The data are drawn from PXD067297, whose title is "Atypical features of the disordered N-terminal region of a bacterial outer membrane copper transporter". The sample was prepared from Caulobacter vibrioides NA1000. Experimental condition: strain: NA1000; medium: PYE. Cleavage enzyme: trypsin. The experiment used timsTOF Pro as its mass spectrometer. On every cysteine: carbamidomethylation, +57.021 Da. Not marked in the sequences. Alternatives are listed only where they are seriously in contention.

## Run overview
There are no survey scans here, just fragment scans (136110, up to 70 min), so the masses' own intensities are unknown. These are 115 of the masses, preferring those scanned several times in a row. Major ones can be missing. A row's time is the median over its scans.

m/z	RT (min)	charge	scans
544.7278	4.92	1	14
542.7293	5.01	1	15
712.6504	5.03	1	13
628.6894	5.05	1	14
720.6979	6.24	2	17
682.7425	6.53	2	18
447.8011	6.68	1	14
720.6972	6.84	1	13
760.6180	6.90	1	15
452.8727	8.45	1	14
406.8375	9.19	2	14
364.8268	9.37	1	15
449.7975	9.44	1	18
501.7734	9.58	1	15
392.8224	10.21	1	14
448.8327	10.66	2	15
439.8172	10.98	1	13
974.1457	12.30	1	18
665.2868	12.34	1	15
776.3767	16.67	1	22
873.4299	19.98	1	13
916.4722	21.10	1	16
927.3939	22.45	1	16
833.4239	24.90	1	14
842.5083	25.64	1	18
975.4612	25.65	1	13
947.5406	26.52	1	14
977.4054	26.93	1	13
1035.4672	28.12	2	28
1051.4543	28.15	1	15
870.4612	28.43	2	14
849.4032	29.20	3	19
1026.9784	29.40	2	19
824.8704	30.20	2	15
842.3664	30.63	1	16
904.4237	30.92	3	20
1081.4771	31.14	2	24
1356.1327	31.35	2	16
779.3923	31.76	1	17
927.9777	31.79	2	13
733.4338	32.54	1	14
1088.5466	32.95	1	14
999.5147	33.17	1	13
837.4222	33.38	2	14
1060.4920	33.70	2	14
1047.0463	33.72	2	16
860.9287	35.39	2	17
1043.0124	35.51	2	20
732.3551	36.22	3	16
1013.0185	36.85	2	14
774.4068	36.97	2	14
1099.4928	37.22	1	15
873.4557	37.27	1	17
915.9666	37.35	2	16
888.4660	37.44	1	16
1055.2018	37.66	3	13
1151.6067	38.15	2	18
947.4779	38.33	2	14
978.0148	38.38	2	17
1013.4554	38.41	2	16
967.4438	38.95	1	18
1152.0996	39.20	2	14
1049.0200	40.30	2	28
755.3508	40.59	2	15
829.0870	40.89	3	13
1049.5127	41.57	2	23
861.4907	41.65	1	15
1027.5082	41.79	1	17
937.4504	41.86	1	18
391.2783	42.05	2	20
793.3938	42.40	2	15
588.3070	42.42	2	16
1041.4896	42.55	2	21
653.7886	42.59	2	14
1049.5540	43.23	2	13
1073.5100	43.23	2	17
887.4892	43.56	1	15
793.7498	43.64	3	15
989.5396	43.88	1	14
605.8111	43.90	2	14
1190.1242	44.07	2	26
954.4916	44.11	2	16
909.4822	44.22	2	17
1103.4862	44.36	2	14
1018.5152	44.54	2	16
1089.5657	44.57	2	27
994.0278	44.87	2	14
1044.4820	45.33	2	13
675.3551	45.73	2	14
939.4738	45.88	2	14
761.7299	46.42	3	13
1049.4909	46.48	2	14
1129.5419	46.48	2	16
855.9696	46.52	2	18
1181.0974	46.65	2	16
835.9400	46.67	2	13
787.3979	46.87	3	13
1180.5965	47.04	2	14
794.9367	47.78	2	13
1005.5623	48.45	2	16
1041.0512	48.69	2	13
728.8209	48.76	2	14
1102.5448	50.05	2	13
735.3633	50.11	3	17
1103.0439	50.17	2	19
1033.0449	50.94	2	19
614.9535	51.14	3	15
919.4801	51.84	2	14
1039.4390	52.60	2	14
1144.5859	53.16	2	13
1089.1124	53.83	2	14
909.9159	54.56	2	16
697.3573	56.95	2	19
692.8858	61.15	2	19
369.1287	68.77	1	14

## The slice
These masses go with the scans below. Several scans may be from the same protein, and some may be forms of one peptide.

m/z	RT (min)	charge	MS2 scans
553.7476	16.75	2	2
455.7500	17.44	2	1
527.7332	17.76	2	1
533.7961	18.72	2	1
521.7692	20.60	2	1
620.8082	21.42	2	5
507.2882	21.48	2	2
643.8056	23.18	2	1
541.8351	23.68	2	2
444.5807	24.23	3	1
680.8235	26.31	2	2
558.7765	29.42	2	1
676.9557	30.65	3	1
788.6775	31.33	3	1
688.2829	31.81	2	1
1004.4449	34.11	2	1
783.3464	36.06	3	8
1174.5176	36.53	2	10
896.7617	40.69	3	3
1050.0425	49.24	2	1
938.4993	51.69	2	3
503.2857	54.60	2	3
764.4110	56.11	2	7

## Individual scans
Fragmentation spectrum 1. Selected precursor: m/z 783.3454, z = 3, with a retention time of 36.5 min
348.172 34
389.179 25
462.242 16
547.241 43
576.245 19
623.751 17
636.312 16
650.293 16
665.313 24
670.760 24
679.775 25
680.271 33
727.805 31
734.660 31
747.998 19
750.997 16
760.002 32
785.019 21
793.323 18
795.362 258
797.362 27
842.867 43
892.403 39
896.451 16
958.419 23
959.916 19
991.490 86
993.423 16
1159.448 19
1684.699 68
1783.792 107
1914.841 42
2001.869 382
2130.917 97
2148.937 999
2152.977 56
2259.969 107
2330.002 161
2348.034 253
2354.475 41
First choice: AQFSMVYDHYDPVPQHVADE
Posterior probability: 0.90
From: Elongation factor G (fusA, B8H414)
Peak identities:
- y7-H2O++, 389.179
- b5-H2O, 547.241
- b11-NH3++, 670.760
- b12++, 727.805
- y7, 795.362
- y14++, 842.867
- y15++, 892.403
- b16++, 958.419
- y9, 991.490
- y15, 1783.792
- y16, 1914.841
- y17, 2001.869
- y18-H2O, 2130.917
- y18, 2148.937
- y19-NH3, 2259.969
- p, 2348.034

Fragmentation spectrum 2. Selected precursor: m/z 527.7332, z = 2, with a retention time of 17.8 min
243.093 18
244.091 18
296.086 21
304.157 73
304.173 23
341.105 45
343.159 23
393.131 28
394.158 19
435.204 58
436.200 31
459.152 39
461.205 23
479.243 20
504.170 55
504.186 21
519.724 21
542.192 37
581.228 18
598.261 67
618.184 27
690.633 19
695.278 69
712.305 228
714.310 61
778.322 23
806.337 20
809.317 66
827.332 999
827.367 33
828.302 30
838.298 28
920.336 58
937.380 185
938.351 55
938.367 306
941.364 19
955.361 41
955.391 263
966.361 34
First choice: VQDNYMER
Posterior probability: 0.99
From: Ribonucleoside-diphosphate reductase subunit beta (CCNA_00261, A0A0H3C4U9)
Peak identities:
- QD internal, 244.091
- y2, 304.157
- b3, 343.159
- y3, 435.204
- y4-NH3, 581.228
- y4, 598.261
- y5-NH3, 695.278
- y5, 712.305
- y6-H2O, 809.317
- y6, 827.332
- y7-H2O, 937.380
- y7-NH3, 938.367
- y7, 955.391

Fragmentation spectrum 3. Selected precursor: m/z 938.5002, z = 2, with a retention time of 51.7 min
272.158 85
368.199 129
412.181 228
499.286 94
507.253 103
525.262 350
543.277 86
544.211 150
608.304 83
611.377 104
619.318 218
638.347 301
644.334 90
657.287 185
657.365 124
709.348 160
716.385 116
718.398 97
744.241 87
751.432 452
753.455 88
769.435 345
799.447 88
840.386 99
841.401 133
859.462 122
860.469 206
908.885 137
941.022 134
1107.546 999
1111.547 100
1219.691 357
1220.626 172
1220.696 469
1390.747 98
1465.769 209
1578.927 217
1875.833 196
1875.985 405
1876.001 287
First choice: SAPSSLILPGLMTPSGGYK
Posterior probability: 0.90
From: Ribonucleoside-diphosphate reductase subunit beta (CCNA_00261, A0A0H3C4U9)
Peak identities:
- b5-H2O, 412.181
- b6-H2O, 525.262
- b6, 543.277
- y6, 608.304
- PSSLIL internal, 611.377
- b7-H2O, 638.347
- y7, 709.348
- b8-H2O, 751.432
- b8, 769.435
- y8, 840.386
- y17++, 859.462
- y11, 1107.546
- y12, 1220.626
- p, 1875.985

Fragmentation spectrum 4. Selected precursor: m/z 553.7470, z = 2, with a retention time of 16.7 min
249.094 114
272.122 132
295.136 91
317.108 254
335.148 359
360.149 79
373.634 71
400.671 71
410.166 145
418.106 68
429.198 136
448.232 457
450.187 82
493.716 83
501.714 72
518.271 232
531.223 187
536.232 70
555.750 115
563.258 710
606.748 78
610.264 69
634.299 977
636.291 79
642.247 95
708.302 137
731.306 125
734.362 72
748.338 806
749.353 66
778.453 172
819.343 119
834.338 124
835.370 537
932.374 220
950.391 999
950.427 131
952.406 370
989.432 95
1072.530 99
First choice: GVDSNADICR
Posterior probability: 0.99
From: Ribonucleoside-diphosphate reductase subunit beta (CCNA_00261, A0A0H3C4U9)
Peak identities:
- b3, 272.122
- DSN internal, 317.108
- y2, 335.148
- y3, 448.232
- y4, 563.258
- y5, 634.299
- y6-NH3, 731.306
- y6, 748.338
- y7, 835.370
- b9, 932.374
- y8, 950.391

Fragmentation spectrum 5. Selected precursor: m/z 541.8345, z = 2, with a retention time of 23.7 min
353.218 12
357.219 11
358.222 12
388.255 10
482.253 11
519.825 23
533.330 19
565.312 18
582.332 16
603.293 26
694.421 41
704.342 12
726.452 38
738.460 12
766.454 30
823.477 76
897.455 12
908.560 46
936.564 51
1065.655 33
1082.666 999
First choice: TVRPGAIAGLK
Posterior probability: 0.99
From: histidine kinase (CCNA_03675, A0A0H3CCT3)
Peak identities:
- b3, 357.219
- y4, 388.255
- p-NH3++, 533.330
- b6-NH3, 565.312
- b6, 582.332
- y8, 726.452
- a8, 738.460
- b8, 766.454
- b9, 823.477
- a10, 908.560
- b10, 936.564
- p, 1082.666

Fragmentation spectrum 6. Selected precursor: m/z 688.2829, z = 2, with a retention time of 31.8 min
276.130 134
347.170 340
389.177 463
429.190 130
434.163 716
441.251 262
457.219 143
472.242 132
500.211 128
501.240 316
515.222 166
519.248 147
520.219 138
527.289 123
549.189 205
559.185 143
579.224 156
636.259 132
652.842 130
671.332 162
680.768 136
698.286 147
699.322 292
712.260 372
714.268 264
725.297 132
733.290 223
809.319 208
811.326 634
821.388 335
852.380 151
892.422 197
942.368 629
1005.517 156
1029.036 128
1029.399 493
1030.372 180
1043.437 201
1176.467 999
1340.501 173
Compared with scan 1, the neutral mass is about 972.46 Da lighter. Shifted by that mass: scan 1's y15 to 811.326 (y6 here), y16 to 942.368 (y7 here), y17 to 1029.399 (y8 here), y18 to 1176.467 (y9 here).
First choice: AQFSMVYDHYD
Posterior probability: 0.99
From: Elongation factor G (fusA, B8H414)
Peak identities:
- b3, 347.170
- y3, 434.163
- VYDH internal, 515.222
- y4, 549.189
- YDHY internal, 579.224
- y5, 712.260
- y6, 811.326
- y7, 942.368
- y8, 1029.399
- y9, 1176.467

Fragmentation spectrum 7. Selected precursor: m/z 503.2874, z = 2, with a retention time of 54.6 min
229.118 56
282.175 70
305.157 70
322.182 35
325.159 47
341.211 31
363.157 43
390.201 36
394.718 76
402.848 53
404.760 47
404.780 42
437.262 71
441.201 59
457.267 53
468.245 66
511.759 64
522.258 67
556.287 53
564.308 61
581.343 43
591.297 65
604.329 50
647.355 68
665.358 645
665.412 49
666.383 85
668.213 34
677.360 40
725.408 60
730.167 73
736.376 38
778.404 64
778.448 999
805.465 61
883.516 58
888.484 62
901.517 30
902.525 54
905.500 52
First choice: NLLTQ[Deamidated]IFR
Posterior probability: 0.95
From: Ribonucleoside-diphosphate reductase subunit beta (CCNA_00261, A0A0H3C4U9)
Peak identities:
- y2-NH3, 305.157
- y2, 322.182
- Q[Deamidated]IF internal, 390.201
- y7-H2O++, 437.262
- LLTQ[Deamidated] internal, 457.267
- y4, 564.308
- y5-H2O, 647.355
- y5, 665.358
- b6-H2O, 666.383
- y6, 778.448

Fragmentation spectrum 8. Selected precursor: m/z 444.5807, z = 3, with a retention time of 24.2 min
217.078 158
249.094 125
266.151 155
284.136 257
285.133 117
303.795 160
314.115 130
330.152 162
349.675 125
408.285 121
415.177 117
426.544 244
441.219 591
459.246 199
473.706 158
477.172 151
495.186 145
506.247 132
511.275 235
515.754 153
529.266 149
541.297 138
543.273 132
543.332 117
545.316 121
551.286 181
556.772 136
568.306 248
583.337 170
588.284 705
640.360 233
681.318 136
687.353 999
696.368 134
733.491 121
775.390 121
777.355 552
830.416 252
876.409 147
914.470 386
First choice: PVPQHVADEVIK
Posterior probability: 0.50
From: Elongation factor G (fusA, B8H414), if the peptide is right
Peak identities:
- y9-NH3++, 511.275
- b5-H2O, 541.297
- y10++, 568.306
- b6-H2O, 640.360

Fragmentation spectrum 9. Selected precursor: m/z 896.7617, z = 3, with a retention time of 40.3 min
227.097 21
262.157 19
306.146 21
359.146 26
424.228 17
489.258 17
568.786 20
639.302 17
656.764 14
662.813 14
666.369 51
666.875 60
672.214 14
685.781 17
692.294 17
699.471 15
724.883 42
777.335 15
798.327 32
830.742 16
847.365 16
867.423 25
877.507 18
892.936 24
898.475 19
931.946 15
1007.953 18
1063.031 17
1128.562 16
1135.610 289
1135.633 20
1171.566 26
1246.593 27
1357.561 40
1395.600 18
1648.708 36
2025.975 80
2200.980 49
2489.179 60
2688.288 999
First choice: AQFSMVYDHYDPVPQHVADEVIK
Posterior probability: 0.90
From: Elongation factor G (fusA, B8H414)
Peak identities:
- y12++, 666.369
- y12++ iso1, 666.875
- b13++, 777.335
- b17++, 1007.953
- y10, 1135.610
- y20++, 1171.566
- b11, 1357.561
- b19, 2200.980
- y21, 2489.179
- p, 2688.288

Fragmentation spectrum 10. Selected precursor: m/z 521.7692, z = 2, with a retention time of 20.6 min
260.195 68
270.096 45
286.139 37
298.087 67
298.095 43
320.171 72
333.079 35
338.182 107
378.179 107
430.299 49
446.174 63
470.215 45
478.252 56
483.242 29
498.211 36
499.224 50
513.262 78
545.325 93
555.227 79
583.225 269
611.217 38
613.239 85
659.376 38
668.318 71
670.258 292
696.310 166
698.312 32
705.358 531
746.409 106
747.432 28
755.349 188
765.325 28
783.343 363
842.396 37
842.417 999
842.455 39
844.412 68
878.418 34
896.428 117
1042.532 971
First choice: SLHCDGIIK
Posterior probability: 0.99
From: Ribonucleoside-diphosphate reductase subunit beta (CCNA_00261, A0A0H3C4U9)
Peak identities:
- y2, 260.195
- DGI internal, 286.139
- HC internal, 298.095
- b3-H2O, 320.171
- b3, 338.182
- y4, 430.299
- a4, 470.215
- y8++, 478.252
- b4, 498.211
- p-NH3++, 513.262
- y5, 545.325
- b5, 613.239
- b6, 670.258
- y6, 705.358
- a7, 755.349
- b7-H2O, 765.325
- b7, 783.343
- y7, 842.417
- b8-H2O, 878.418
- b8, 896.428
- p, 1042.532

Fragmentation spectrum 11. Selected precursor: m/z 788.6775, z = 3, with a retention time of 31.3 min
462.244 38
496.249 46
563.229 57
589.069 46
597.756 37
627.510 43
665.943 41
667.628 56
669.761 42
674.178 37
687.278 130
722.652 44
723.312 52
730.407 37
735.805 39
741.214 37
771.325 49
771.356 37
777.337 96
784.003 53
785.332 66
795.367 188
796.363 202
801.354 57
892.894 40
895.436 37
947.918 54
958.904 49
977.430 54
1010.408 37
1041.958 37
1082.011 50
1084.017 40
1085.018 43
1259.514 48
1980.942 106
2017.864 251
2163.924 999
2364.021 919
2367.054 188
Relative to scan 1, the neutral mass is about 16.00 Da heavier. Recurring here: scan 1's y7. Moved by the same mass, divided by the ion's charge: that scan's b12++ to 735.805, y17 to 2017.864.
First choice: AQFSM[Oxidation]VYDHYDPVPQHVADE
Posterior probability: 0.60
From: Elongation factor G (fusA, B8H414), if the peptide is right
Peak identities:
- y9++, 496.249
- b5-H2O, 563.229
- b11++, 687.278
- b12++, 735.805
- b13++, 785.332
- y7, 795.367
- y17, 2017.864
- p, 2364.021

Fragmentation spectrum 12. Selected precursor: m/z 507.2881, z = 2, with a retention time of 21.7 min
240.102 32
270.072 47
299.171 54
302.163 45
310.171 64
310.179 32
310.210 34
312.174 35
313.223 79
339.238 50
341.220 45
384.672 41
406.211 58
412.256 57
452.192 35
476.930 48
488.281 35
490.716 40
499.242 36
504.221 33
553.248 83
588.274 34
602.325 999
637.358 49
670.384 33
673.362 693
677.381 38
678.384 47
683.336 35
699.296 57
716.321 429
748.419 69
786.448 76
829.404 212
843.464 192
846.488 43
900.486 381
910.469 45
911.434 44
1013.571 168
First choice: LGGLAPTQTR
Posterior probability: 0.99
From: histidine kinase (CCNA_03675, A0A0H3CCT3)
Peak identities:
- GGLA internal, 299.171
- a4, 313.223
- b4, 341.220
- b5, 412.256
- y5, 602.325
- y6, 673.362
- y7, 786.448
- y8, 843.464
- y9, 900.486
- p, 1013.571

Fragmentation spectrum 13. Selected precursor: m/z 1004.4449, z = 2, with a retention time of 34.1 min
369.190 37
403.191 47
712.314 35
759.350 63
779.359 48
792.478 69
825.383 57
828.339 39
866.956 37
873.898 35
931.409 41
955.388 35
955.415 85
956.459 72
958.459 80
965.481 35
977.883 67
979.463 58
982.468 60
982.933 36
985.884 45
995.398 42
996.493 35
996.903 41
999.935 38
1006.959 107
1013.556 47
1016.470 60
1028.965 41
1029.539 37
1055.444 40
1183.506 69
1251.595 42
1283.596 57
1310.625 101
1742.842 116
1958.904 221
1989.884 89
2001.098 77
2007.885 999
First choice: FFTQSDVEVQDNYMER
Posterior probability: 0.60
From: Ribonucleoside-diphosphate reductase subunit beta (CCNA_00261, A0A0H3C4U9), if the peptide is right
Peak identities:
- y5, 712.314
- b7, 825.383
- y7, 955.388
- y9, 1183.506
- p, 2007.885

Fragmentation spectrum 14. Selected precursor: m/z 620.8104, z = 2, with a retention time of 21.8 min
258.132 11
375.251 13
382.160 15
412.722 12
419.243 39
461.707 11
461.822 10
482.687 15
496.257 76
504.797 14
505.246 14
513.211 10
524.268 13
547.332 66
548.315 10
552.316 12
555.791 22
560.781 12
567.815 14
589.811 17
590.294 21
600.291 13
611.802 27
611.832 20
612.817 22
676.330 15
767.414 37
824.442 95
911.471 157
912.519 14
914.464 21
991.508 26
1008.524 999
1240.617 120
First choice: MTPSGGYKPFR
Posterior probability: 0.99
From: Ribonucleoside-diphosphate reductase subunit beta (CCNA_00261, A0A0H3C4U9)
Peak identities:
- y7++, 412.722
- y3, 419.243
- y9-NH3++, 496.257
- b6-H2O, 513.211
- y4, 547.332
- PSGGYK internal, 590.294
- p-H2O++, 611.802
- y6, 767.414
- y7, 824.442
- y8, 911.471
- y9-NH3, 991.508
- y9, 1008.524
- p, 1240.617

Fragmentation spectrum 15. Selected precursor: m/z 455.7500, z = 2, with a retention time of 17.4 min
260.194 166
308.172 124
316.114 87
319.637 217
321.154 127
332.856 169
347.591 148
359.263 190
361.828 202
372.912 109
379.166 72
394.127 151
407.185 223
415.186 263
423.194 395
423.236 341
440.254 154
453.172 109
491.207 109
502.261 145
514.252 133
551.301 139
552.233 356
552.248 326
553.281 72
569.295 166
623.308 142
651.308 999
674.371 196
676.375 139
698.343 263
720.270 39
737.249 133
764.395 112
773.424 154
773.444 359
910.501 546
First choice: HVADEVIK
Posterior probability: 0.99
From: Elongation factor G (fusA, B8H414)
Peak identities:
- y2, 260.194
- b3, 308.172
- ADE internal, 316.114
- y3, 359.263
- b4, 423.194
- b5, 552.248
- b6, 651.308
- y6, 674.371
- b7, 764.395
- y7, 773.444
- p, 910.501

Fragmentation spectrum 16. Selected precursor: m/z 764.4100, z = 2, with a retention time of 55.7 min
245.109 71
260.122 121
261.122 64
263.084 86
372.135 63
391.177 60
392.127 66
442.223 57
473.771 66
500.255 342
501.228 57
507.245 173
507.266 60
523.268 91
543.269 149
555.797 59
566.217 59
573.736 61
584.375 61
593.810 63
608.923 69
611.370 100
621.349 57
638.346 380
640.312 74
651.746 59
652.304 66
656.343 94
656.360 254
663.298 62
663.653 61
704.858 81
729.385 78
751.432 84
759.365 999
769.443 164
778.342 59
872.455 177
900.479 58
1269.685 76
Compared with scan 3, this peptide measures about 348.18 Da lighter. The peaks in common include that scan's b6 and b8. Shifted by that mass: that scan's y6 to 260.122 (y3 here), y11 to 759.365 (y8 here), y12 to 872.455 (y9 here).
First choice: SAPSSLILPGLMTPSG
Posterior probability: 0.90
From: Ribonucleoside-diphosphate reductase subunit beta (CCNA_00261, A0A0H3C4U9)
Peak identities:
- y3, 260.122
- b6, 543.269
- PSSLIL internal, 611.370
- b7-H2O, 638.346
- b7, 656.360
- b8-H2O, 751.432
- y8, 759.365
- b8, 769.443
- y9, 872.455

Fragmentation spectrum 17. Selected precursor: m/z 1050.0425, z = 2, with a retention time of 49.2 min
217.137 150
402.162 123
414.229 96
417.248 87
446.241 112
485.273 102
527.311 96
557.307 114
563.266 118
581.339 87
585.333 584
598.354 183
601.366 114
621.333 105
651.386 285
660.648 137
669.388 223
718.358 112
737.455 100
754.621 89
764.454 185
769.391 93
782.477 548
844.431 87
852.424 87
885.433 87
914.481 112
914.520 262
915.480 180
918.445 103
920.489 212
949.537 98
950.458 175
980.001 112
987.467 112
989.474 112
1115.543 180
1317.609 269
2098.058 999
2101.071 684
First choice: ATIIGAAALMAQSGEEPAELR
Posterior probability: 0.90
From: Pyrroline-5-carboxylate reductase (proC, A0A0H3C3Y5)
Peak identities:
- QSGE internal, 402.162
- y3, 417.248
- b6, 527.311
- y5, 585.333
- b7, 598.354
- b8-H2O, 651.386
- b8, 669.388
- b9-H2O, 764.454
- b9, 782.477
- y9, 987.467
- y10, 1115.543
- y12, 1317.609

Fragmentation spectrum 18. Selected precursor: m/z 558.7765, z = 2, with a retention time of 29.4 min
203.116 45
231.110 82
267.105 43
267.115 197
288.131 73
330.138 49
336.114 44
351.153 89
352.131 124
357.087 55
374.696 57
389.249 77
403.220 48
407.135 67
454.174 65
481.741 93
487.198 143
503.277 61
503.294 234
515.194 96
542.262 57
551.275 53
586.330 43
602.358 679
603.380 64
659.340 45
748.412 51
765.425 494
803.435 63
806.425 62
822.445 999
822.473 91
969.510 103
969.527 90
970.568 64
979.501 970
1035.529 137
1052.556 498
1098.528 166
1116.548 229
First choice: M[Oxidation]FGYVNTLR
Posterior probability: 0.99
From: Elongation factor G (fusA, B8H414)
Peak identities:
- b2-CH4SO, 231.110
- a2, 267.115
- b3-CH4SO, 288.131
- b3, 352.131
- y6-NH3++, 374.696
- y3, 389.249
- a4, 487.198
- y4, 503.294
- b4, 515.194
- y5, 602.358
- y6, 765.425
- y7, 822.445
- y8, 969.510
- p, 1116.548

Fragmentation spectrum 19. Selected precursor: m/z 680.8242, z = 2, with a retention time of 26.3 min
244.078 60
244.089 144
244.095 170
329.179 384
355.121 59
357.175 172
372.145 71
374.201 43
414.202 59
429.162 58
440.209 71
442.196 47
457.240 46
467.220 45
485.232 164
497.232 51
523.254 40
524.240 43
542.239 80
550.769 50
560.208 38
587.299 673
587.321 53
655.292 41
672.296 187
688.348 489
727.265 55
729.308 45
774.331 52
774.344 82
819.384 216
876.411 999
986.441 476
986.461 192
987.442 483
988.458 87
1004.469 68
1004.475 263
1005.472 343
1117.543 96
First choice: AGDIQGMTPDDIK
Posterior probability: 0.99
From: Ribonucleoside-diphosphate reductase subunit beta (CCNA_00261, A0A0H3C4U9)
Peak identities:
- b3, 244.095
- a4, 329.179
- b4, 357.175
- TPDD internal, 429.162
- a5, 457.240
- b5-H2O, 467.220
- b5, 485.232
- b6-H2O, 524.240
- y10-NH3++, 550.769
- y5, 587.299
- b7-H2O, 655.292
- y6, 688.348
- b8, 774.344
- y7, 819.384
- y8, 876.411
- y9-H2O, 986.461
- y9-NH3, 987.442
- y9, 1004.469
- y10, 1117.543

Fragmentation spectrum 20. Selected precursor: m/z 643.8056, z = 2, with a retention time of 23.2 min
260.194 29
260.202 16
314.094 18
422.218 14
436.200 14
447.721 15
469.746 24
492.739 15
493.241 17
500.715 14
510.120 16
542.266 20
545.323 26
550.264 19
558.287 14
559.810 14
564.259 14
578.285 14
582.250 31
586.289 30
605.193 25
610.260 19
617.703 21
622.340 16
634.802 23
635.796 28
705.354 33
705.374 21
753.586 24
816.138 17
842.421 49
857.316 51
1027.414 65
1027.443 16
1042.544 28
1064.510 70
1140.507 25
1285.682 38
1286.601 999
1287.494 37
Relative to scan 10, this peptide measures about 244.07 Da heavier. The peaks in common include that scan's y2, y5, y6 and y7. Shifted by that mass: scan 10's b3 to 582.250 (b5 here), b5 to 857.316 (b7 here), b7 to 1027.414 (b9 here), b8 to 1140.507 (b10 here).
First choice: DESLHCDGIIK
Posterior probability: 0.99
From: Ribonucleoside-diphosphate reductase subunit beta (CCNA_00261, A0A0H3C4U9)
Peak identities:
- y2, 260.194
- b3-H2O, 314.094
- y8-NH3++, 469.746
- y5, 545.323
- b5, 582.250
- y10++, 586.289
- p-H2O++, 634.802
- y6, 705.354
- y7, 842.421
- b7, 857.316
- b9, 1027.414
- y9, 1042.544
- b10, 1140.507
- p, 1286.601

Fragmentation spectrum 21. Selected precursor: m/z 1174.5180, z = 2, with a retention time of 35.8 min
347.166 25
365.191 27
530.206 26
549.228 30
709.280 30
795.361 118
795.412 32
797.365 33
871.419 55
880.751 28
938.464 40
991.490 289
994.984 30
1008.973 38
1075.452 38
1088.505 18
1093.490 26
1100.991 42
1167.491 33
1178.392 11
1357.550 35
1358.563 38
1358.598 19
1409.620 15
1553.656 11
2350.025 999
First choice: AQFSMVYDHYDPVPQHVADE
Posterior probability: 0.60
From: Elongation factor G (fusA, B8H414), if the peptide is right
Peak identities:
- b3, 347.166
- QHV internal, 365.191
- y7, 795.361
- y9, 991.490
- y10-H2O, 1088.505
- b19++, 1100.991
- b11, 1357.550
- b11 iso1, 1358.563
- b13, 1553.656

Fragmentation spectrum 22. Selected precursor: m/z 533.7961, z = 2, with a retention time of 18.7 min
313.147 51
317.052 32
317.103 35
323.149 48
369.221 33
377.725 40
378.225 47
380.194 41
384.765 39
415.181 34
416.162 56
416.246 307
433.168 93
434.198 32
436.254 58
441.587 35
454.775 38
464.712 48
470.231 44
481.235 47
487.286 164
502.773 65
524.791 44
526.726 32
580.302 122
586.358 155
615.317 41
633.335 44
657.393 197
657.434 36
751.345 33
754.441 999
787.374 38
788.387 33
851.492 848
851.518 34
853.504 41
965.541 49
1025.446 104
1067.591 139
First choice: TGGPPAVAPATK
Posterior probability: 0.99
From: histidine kinase (CCNA_03675, A0A0H3CCT3)
Peak identities:
- b4, 313.147
- y8++, 377.725
- y4, 416.246
- PPAVA internal, 436.254
- b6, 481.235
- y5, 487.286
- p-H2O++, 524.791
- b7, 580.302
- y6, 586.358
- b8-H2O, 633.335
- y7, 657.393
- y8, 754.441
- y9, 851.492
- y11, 965.541

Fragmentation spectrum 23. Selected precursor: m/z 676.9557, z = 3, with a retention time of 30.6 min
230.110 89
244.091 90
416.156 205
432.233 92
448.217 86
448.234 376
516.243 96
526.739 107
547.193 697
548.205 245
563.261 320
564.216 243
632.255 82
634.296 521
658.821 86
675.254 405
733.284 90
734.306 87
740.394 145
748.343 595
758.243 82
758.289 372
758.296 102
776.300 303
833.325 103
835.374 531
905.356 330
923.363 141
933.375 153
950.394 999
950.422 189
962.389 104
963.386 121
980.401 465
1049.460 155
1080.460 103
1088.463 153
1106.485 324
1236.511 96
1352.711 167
Against scan 4, this peptide measures about 922.37 Da heavier. Recurring here: that scan's y3, y4, y5, y6, y7 and y8.
First choice: HDYMQTFGVDSNADICR
Posterior probability: 0.99
From: Ribonucleoside-diphosphate reductase subunit beta (CCNA_00261, A0A0H3C4U9)
Peak identities:
- b3, 416.156
- y3, 448.234
- b4, 547.193
- y4, 563.261
- b11-H2O++, 632.255
- y5, 634.296
- b5, 675.254
- y6, 748.343
- b6-H2O, 758.296
- b6, 776.300
- y7, 835.374
- b7-H2O, 905.356
- b7, 923.363
- y8-NH3, 933.375
- y8, 950.394
- b8-H2O, 962.389
- b8-H2O iso1, 963.386
- b8, 980.401
- y9, 1049.460
- y10-H2O, 1088.463
- y10, 1106.485
- y11-NH3, 1236.511

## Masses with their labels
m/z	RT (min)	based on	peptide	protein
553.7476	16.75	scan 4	GVDSNADICR	Ribonucleoside-diphosphate reductase subunit beta (A0A0H3C4U9)
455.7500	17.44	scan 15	HVADEVIK	fusA
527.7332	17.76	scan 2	VQDNYMER	Ribonucleoside-diphosphate reductase subunit beta (A0A0H3C4U9)
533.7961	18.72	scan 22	TGGPPAVAPATK	histidine kinase (A0A0H3CCT3)
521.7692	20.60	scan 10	SLHCDGIIK	Ribonucleoside-diphosphate reductase subunit beta (A0A0H3C4U9)
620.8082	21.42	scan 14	MTPSGGYKPFR	Ribonucleoside-diphosphate reductase subunit beta (A0A0H3C4U9)
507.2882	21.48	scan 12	LGGLAPTQTR	histidine kinase (A0A0H3CCT3)
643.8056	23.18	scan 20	DESLHCDGIIK	Ribonucleoside-diphosphate reductase subunit beta (A0A0H3C4U9)
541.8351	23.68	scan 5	TVRPGAIAGLK	histidine kinase (A0A0H3CCT3)
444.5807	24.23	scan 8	PVPQHVADEVIK (uncertain)	fusA, if the peptide is right
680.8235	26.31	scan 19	AGDIQGMTPDDIK	Ribonucleoside-diphosphate reductase subunit beta (A0A0H3C4U9)
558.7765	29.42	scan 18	M[Oxidation]FGYVNTLR	fusA
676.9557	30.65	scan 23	HDYMQTFGVDSNADICR	Ribonucleoside-diphosphate reductase subunit beta (A0A0H3C4U9)
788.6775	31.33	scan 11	AQFSM[Oxidation]VYDHYDPVPQHVADE (uncertain)	fusA, if the peptide is right
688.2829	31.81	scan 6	AQFSMVYDHYD	fusA
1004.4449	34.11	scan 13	FFTQSDVEVQDNYMER (uncertain)	Ribonucleoside-diphosphate reductase subunit beta (A0A0H3C4U9), if the peptide is right
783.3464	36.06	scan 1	AQFSMVYDHYDPVPQHVADE	fusA
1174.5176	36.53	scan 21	AQFSMVYDHYDPVPQHVADE (uncertain)	fusA, if the peptide is right
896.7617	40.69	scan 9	AQFSMVYDHYDPVPQHVADEVIK	fusA
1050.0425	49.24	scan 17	ATIIGAAALMAQSGEEPAELR	proC
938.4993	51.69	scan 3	SAPSSLILPGLMTPSGGYK	Ribonucleoside-diphosphate reductase subunit beta (A0A0H3C4U9)
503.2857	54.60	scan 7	NLLTQ[Deamidated]IFR	Ribonucleoside-diphosphate reductase subunit beta (A0A0H3C4U9)
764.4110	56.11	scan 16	SAPSSLILPGLMTPSG	Ribonucleoside-diphosphate reductase subunit beta (A0A0H3C4U9)

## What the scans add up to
- Scans 1, 6, 9, 15 and 18: 5 peptides of Elongation factor G (fusA, B8H414). These scans cover residues 652-660 and 667-689 of its 692 residues. Scans 8, 11 and 21 may belong here too.
- Scans 2, 3, 4, 7, 10, 14, 16, 19, 20 and 23: 10 peptides of Ribonucleoside-diphosphate reductase subunit beta (CCNA_00261, A0A0H3C4U9). These scans cover residues 2-23, 63-70, 79-86, 141-157, 200-210 and 251-263 of its 347 residues. Scan 13 may belong here too.
- Scans 5, 12 and 22: 3 peptides of histidine kinase (CCNA_03675, A0A0H3CCT3). These scans cover residues 347-356, 415-426 and 491-501 of its 612 residues.